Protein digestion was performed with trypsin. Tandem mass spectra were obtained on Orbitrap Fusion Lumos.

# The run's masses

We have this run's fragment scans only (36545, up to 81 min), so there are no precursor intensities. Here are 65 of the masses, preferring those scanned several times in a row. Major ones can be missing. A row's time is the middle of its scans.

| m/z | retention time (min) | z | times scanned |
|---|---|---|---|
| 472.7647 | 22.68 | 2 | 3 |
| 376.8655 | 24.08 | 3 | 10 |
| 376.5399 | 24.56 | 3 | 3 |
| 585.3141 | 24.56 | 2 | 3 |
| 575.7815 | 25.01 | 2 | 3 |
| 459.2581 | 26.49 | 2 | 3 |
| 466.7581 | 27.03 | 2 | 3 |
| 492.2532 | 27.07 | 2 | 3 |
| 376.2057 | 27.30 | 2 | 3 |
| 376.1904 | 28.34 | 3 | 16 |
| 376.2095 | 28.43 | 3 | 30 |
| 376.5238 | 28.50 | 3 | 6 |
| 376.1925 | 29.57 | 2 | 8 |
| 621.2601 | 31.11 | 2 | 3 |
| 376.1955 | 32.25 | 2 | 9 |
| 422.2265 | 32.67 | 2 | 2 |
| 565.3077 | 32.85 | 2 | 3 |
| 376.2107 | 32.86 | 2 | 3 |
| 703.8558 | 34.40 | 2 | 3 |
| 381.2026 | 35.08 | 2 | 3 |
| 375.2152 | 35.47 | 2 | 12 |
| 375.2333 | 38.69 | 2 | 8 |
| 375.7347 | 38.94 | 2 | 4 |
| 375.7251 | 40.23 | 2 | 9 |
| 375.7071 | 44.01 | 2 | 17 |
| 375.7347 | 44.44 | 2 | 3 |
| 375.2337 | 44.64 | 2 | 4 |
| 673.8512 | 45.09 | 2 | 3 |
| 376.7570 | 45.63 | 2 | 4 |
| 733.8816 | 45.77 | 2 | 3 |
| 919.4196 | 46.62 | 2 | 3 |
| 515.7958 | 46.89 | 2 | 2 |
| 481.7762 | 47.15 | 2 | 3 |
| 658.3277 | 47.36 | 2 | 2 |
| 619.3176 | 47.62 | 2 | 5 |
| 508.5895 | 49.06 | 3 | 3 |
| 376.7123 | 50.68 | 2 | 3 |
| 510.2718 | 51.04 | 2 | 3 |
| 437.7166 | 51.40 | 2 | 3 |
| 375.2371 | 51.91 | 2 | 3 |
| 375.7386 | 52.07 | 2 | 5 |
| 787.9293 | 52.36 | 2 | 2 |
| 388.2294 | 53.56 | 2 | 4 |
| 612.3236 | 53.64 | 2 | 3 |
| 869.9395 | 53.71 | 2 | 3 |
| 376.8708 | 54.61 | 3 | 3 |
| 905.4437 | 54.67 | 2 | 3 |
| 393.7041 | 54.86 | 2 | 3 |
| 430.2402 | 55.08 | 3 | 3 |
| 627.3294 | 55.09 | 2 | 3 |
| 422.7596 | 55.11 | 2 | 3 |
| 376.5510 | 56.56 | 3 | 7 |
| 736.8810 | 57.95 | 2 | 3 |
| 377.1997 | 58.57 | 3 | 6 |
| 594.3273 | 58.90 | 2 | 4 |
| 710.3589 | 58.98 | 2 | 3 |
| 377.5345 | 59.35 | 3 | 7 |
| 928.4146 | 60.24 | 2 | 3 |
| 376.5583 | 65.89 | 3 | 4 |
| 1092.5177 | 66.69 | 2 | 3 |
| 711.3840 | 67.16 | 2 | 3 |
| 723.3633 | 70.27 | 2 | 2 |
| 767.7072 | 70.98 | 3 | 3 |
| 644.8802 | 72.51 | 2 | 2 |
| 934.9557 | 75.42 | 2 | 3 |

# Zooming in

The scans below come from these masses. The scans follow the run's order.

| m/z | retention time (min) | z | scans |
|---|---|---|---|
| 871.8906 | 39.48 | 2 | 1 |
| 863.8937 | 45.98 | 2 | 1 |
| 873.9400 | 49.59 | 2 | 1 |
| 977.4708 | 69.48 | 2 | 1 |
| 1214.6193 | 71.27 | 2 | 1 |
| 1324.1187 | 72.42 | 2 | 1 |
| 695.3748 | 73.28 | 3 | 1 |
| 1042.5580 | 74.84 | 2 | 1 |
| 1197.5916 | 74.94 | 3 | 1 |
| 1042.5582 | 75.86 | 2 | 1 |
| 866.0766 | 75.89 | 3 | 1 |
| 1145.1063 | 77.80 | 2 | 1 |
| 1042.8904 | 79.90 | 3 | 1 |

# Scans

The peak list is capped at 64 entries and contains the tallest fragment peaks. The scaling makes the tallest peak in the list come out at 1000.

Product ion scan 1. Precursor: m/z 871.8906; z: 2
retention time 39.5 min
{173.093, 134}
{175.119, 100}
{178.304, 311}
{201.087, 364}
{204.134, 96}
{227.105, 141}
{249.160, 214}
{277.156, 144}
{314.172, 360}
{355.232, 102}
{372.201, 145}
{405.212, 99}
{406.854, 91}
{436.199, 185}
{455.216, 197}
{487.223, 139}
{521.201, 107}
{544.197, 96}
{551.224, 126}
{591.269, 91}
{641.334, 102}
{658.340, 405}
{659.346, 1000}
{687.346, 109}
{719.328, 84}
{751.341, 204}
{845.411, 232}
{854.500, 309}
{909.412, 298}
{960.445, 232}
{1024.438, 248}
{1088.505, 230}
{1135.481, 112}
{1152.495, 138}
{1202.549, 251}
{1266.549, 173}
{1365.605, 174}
First choice: AELYNQDGTSLDM(ox)GGR 99%
Assigned peaks: 201.087 b2; 314.172 b3; 909.412 y9; 1202.549 y12-CH4SO; 1024.438 y10; 845.411 y9-CH4SO; 960.445 y10-CH4SO; 1088.505 y11-CH4SO; 751.341 y7; 436.199 y4; 1365.605 y13-CH4SO; 1266.549 y12; 372.201 y4-CH4SO; 487.223 y5-CH4SO; 1152.495 y11; 173.093 a2; 551.224 y5; 1135.481 y11-NH3; 687.346 y7-CH4SO; 521.201 internal-YNQD; 175.119 y1; 719.328 b6

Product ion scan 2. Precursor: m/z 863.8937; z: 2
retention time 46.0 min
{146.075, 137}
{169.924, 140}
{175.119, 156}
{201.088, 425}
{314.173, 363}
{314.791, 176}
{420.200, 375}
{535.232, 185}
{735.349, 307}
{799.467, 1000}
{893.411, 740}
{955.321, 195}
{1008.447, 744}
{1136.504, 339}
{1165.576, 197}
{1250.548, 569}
Against scan 1, this peptide measures about 15.99 Da lighter. The peaks in common include that scan's b2, b3 and y1. Moved by the same mass: that scan's y4 to 420.200, y5 to 535.232, y7 to 735.349, y9 to 893.411, y10 to 1008.447.
First choice: AELYNQDGTSLDMGGR 99%
Assigned peaks: 1008.447 y10; 893.411 y9; 1250.548 y12; 201.088 b2; 420.200 y4; 314.173 b3; 1136.504 y11; 735.349 y7; 535.232 y5; 175.119 y1

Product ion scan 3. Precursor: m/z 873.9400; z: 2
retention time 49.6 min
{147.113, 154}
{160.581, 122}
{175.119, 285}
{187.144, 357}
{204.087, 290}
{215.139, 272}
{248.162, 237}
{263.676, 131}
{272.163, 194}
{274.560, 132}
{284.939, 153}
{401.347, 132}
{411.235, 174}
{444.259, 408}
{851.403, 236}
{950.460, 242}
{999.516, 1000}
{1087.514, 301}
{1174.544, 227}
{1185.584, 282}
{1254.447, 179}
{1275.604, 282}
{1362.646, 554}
First choice: GITISTSHVEYDTPAR 99%
Assigned peaks: 1362.646 y12; 444.259 y4; 187.144 internal-IT-CO; 1087.514 y9; 175.119 y1; 1275.604 y11; 215.139 internal-IT; 950.460 y8; 851.403 y7; 1174.544 y10; 272.163 b3

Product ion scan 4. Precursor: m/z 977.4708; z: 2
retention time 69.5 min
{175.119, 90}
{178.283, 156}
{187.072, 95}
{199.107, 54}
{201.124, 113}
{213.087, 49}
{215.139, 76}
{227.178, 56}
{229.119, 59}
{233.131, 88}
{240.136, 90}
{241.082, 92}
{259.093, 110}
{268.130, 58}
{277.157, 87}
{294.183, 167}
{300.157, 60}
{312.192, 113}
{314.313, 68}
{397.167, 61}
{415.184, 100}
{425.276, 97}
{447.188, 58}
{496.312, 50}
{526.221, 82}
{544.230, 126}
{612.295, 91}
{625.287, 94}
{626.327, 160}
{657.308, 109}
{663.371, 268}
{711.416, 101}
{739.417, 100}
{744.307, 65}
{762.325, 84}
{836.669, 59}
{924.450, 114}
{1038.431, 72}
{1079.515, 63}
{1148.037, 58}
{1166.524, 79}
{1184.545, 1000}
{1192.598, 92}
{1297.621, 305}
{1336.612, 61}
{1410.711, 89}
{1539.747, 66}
First choice: EGVEEILPYGELSDFEK 90%
Assigned peaks: 1184.545 y10; 1297.621 y11; 544.230 b5; 201.124 internal-LS; 259.093 internal-EE; 657.308 b6; 415.184 b4; 187.072 b2; 625.287 y5; 241.082 internal-EE-H2O; 1410.711 y12; 526.221 b5-H2O; 1166.524 y10-H2O; 1539.747 y13; 397.167 b4-H2O; 300.157 internal-GEL; 229.119 internal-VE; 447.188 internal-PYGE; 268.130 b3-H2O

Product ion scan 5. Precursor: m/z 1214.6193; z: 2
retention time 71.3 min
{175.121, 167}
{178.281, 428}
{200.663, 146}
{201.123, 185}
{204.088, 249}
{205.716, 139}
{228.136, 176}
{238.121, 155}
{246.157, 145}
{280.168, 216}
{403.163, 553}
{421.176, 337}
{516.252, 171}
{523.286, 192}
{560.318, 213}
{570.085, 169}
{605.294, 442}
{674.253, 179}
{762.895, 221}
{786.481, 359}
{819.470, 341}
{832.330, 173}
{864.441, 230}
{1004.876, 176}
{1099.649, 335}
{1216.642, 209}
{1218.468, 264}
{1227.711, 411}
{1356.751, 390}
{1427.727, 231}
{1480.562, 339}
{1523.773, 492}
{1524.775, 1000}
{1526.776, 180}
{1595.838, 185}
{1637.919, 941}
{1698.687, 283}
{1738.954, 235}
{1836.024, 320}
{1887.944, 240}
First choice: GYAGEDPTPALEGADVVLISAGVAR 90%
Assigned peaks: 1637.919 y17; 1227.711 y13; 1356.751 y14; 786.481 y8; 819.470 y17²⁺; 421.176 internal-YAGE; 1099.649 y11; 1836.024 y19; 1738.954 y18; 560.318 y6; 228.136 internal-AGV; 175.121 y1; 246.157 y2

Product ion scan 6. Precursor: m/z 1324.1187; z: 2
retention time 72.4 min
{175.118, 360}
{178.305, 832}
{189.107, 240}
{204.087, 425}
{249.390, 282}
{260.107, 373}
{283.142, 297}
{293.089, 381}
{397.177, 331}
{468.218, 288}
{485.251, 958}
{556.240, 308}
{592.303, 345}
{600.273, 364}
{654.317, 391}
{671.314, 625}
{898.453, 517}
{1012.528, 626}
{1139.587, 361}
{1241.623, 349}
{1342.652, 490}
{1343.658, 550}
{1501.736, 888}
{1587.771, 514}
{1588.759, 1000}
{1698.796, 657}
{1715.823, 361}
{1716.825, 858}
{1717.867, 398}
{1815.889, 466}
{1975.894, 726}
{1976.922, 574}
First choice: unidentified

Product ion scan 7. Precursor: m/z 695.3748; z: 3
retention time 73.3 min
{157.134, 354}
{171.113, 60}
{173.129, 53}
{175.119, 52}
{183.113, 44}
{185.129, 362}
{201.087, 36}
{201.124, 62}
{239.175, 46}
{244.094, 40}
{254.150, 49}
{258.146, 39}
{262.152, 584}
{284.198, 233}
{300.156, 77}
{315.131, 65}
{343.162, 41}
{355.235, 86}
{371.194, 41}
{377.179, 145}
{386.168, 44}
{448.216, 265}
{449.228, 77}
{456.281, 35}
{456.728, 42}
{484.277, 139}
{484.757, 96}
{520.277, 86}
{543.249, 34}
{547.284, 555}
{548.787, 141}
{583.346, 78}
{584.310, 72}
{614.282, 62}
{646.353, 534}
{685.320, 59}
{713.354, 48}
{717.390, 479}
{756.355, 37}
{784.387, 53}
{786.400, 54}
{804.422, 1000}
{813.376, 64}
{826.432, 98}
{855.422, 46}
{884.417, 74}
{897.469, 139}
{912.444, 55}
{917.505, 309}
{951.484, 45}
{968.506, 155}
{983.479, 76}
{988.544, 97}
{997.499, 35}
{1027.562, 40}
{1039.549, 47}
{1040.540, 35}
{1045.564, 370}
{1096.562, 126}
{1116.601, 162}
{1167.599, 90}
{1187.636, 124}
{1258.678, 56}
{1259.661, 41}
First choice: AIVAEVNEAAAGALSAVVADSR 99%
Assigned peaks: 804.422 y8; 262.152 y2; 547.284 y5; 646.353 y6; 717.390 y7; 1045.564 y11; 185.129 b2; 157.134 a2; 917.505 y9; 448.216 y4; 284.198 b3; 1116.601 y12; 968.506 b10; 377.179 y3; 484.277 b5; 897.469 b9; 1096.562 b12; 1187.636 y13; 826.432 b8; 988.544 y10; 1167.599 b13; 355.235 b4; 583.346 b6; 300.156 internal-VAE; 315.131 internal-NEA; 201.124 internal-LS; 171.113 internal-VA; 1258.678 y14; 173.129 internal-LS-CO; 175.119 y1; 1039.549 b11; 951.484 b10-NH3; 386.168 internal-NEAA; 183.113 internal-LS-H2O; 343.162 internal-EVN; 244.094 internal-NE; 1027.562 y11-H2O; 258.146 internal-SAV; 201.087 internal-AE; 456.281 a5

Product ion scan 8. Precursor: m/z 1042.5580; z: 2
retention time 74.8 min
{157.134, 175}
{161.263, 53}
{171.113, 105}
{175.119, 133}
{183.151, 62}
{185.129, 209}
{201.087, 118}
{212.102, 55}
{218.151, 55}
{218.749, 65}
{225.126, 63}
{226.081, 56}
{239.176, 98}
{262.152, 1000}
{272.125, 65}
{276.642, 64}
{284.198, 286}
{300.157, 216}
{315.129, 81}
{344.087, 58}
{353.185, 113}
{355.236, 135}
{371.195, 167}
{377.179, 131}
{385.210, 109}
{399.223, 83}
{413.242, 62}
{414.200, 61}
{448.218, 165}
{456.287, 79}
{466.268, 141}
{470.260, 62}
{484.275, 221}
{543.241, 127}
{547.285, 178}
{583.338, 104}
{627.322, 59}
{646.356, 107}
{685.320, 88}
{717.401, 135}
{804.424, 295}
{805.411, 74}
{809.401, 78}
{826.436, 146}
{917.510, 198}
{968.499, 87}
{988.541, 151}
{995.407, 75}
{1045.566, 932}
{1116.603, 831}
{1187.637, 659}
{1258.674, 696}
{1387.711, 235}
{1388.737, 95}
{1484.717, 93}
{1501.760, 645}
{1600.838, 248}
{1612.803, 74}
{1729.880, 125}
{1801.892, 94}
The same neutral mass as scan 7, at another charge, but 2 min later. The peaks in common include scan 7's y7, y8, y9, y10, y11, y12, y13 and y14.
First choice: AIVAEVNEAAAGALSAVVADSR 99%
Assigned peaks: 262.152 y2; 1045.566 y11; 1116.603 y12; 1258.674 y14; 1187.637 y13; 1501.760 y16; 804.424 y8; 284.198 b3; 1600.838 y17; 1387.711 y15; 484.275 b5; 300.157 internal-VAE; 185.129 b2; 917.510 y9; 547.285 y5; 157.134 a2; 448.218 y4; 988.541 y10; 826.436 b8; 466.268 b5-H2O; 355.236 b4; 717.401 y7; 175.119 y1; 377.179 y3; 1729.880 y18; 201.087 internal-AE; 385.210 internal-VVAD; 646.356 y6; 171.113 internal-VA; 583.338 b6; 1484.717 y16-NH3; 968.499 b10; 399.223 internal-VAEV; 315.129 internal-NEA; 456.287 a5; 809.401 b8-NH3; 272.125 internal-EAA; 413.242 internal-IVAE; 414.200 internal-AEVN

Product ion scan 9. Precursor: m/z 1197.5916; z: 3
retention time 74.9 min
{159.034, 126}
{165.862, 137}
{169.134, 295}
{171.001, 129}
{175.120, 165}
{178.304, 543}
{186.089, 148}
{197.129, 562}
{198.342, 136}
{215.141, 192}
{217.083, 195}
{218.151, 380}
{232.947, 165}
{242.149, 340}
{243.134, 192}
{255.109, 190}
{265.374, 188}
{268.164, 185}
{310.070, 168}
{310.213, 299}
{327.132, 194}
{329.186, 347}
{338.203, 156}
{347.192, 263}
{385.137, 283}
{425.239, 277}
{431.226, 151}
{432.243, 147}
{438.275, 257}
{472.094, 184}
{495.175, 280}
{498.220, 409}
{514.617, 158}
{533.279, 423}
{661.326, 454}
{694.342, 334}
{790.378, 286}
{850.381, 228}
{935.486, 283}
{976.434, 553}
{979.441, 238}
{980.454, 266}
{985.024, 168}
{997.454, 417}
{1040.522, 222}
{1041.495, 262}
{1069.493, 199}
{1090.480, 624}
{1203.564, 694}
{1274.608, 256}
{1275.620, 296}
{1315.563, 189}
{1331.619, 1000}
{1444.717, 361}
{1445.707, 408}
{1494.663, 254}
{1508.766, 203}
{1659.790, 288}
First choice: ELLSEYDFPGDDLPVIQGSALGALNGEEQWEAK 90%
Assigned peaks: 1331.619 y12; 1203.564 y10; 1090.480 y9; 197.129 internal-PV; 976.434 y8; 661.326 y5; 533.279 y4; 997.454 b8; 498.220 internal-PGDDL; 218.151 y2; 1444.717 y13; 329.186 y3-H2O; 242.149 internal-IQ; 310.213 internal-LPV; 1275.620 y11+i; 169.134 internal-PV-CO; 1659.790 y16; 790.378 y6; 385.137 internal-PGDD; 495.175 internal-SEYD; 425.239 b4-H2O; 347.192 y3; 1274.608 y11; 1494.663 b13; 979.441 b8-H2O; 850.381 b7; 1040.522 y20-NH3²⁺; 217.083 internal-SE; 243.134 b2; 215.141 a2; 338.203 b3-H2O; 186.089 internal-QG

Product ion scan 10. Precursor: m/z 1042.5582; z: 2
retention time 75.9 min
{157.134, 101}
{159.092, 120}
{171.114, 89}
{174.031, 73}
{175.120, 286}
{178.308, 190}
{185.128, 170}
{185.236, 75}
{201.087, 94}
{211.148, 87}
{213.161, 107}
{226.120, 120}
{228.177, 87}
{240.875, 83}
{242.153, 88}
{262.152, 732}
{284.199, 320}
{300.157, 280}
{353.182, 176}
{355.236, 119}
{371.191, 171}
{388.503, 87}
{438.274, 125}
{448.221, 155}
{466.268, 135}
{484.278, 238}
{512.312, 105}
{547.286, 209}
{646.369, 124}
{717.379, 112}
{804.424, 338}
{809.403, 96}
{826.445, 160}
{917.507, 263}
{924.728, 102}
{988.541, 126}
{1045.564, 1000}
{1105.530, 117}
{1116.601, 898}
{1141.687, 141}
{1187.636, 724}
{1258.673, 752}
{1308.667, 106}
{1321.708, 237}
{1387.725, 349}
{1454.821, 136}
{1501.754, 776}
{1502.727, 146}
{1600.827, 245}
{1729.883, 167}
Same precursor as scan 8. Recurring here: that scan's y11, y12, y13, y14, y15, y16, y17 and y18.
First choice: AIVAEVNEAAAGALSAVVADSR 99%
Assigned peaks: 1045.564 y11; 1116.601 y12; 1501.754 y16; 1258.673 y14; 262.152 y2; 1187.636 y13; 1387.725 y15; 804.424 y8; 284.199 b3; 175.120 y1; 300.157 internal-VAE; 917.507 y9; 1600.827 y17; 484.278 b5; 547.286 y5; 185.128 b2; 1729.883 y18; 826.445 b8; 448.221 y4; 466.268 b5-H2O; 988.541 y10; 355.236 b4; 717.379 y7; 213.161 internal-IV; 157.134 a2; 809.403 b8-NH3; 201.087 internal-AE; 171.114 internal-VA; 242.153 internal-GAL

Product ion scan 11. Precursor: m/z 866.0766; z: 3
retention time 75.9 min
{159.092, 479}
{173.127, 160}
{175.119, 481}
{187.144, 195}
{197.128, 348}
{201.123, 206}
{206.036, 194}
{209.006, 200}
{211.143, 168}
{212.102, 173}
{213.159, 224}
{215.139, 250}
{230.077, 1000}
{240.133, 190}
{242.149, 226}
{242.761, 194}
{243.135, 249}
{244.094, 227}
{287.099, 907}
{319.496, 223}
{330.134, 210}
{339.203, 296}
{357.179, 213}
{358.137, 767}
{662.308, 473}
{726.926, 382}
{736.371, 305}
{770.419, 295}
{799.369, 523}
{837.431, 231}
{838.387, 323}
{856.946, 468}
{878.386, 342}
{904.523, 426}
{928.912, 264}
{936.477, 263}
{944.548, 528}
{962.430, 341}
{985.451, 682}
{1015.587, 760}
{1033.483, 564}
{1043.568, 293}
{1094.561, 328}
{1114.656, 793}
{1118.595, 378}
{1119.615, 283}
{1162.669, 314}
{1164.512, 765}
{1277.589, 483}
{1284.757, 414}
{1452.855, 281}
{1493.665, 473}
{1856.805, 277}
First choice: NDGALGVITDFTDIMAYHGNSAADK 99%
Assigned peaks: 230.077 b2; 287.099 b3; 358.137 b4; 1164.512 y11; 985.451 y18²⁺; 1033.483 y10; 799.369 y8; 1277.589 y12; 662.308 y7; 1493.665 y14; 878.386 y16²⁺; 962.430 y9; 1856.805 y17; 928.912 y17²⁺; 244.094 internal-DGA; 242.149 internal-GAL; 357.179 internal-DGAL

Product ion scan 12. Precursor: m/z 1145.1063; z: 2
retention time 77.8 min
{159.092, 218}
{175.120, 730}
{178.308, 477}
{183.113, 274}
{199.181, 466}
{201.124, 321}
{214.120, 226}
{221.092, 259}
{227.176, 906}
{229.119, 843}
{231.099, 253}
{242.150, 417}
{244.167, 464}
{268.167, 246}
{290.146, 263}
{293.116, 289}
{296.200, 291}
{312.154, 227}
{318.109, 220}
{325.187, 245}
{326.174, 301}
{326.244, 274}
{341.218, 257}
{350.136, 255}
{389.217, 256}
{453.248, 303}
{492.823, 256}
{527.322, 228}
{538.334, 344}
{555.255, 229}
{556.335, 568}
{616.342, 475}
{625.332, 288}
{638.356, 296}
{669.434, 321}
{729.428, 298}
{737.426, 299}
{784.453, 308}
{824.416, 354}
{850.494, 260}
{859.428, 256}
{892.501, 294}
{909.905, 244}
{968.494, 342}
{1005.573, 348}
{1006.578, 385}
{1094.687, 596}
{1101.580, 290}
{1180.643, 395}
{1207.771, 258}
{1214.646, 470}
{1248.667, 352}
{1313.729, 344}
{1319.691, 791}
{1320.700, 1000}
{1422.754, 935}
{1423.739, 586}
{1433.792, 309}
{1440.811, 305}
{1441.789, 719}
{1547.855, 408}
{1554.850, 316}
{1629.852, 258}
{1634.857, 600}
First choice: ILVEEASN(deam)IANELYLGAVVDR 70%; else something unlisted 30%
Assigned peaks: 1320.700 y12+i; 227.176 b2; 1319.691 y12; 175.120 y1; 1634.857 y15; 616.342 y6; 199.181 a2; 242.150 internal-LGA; 1006.578 y9+i; 1248.667 y11; 1005.573 y9; 729.428 y7; 892.501 y8; 326.244 b3; 290.146 y2; 341.218 internal-LGAV; 389.217 y3

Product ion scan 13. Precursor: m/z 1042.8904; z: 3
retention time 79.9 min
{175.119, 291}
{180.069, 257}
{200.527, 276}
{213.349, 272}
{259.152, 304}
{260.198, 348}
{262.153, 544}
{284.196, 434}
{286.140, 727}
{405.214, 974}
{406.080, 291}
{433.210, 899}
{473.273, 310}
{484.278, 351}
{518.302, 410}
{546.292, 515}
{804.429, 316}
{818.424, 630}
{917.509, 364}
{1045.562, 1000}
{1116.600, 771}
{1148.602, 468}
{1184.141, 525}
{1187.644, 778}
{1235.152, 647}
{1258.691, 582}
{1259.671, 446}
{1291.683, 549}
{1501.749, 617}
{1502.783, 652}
First choice: MALN(deam)LQDKKAIVAEVNEAAAGALSAVVADSR 40%; else MALNLQDKKAIVAEVN(deam)EAAAGALSAVVADSR 20%; else MALNLQDKKAIVAEVNEAAAGALSAVVADSR with an M+1 precursor 15%; else MALNLQ(deam)DKKAIVAEVNEAAAGALSAVVADSR 10%
Assigned peaks under the best match: 1045.562 y11; 1187.644 y13; 1116.600 y12; 286.140 internal-VAD; 1501.749 y16; 1258.691 y14; 262.153 y2; 284.196 internal-AIV; 917.509 y9; 804.429 y8; 175.119 y1

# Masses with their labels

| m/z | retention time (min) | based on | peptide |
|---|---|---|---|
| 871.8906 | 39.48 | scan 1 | AELYNQDGTSLDM(ox)GGR |
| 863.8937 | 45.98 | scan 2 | AELYNQDGTSLDMGGR |
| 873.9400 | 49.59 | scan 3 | GITISTSHVEYDTPAR |
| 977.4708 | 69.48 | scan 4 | EGVEEILPYGELSDFEK |
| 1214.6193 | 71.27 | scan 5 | GYAGEDPTPALEGADVVLISAGVAR |
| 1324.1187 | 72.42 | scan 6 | not assigned |
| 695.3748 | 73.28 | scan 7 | AIVAEVNEAAAGALSAVVADSR |
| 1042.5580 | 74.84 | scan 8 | AIVAEVNEAAAGALSAVVADSR |
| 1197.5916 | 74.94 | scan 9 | ELLSEYDFPGDDLPVIQGSALGALNGEEQWEAK |
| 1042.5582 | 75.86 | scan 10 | AIVAEVNEAAAGALSAVVADSR |
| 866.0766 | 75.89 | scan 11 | NDGALGVITDFTDIMAYHGNSAADK |
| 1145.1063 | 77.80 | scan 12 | ILVEEASN(deam)IANELYLGAVVDR (uncertain) |
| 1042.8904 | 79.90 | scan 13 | MALN(deam)LQDKKAIVAEVNEAAAGALSAVVADSR (uncertain) |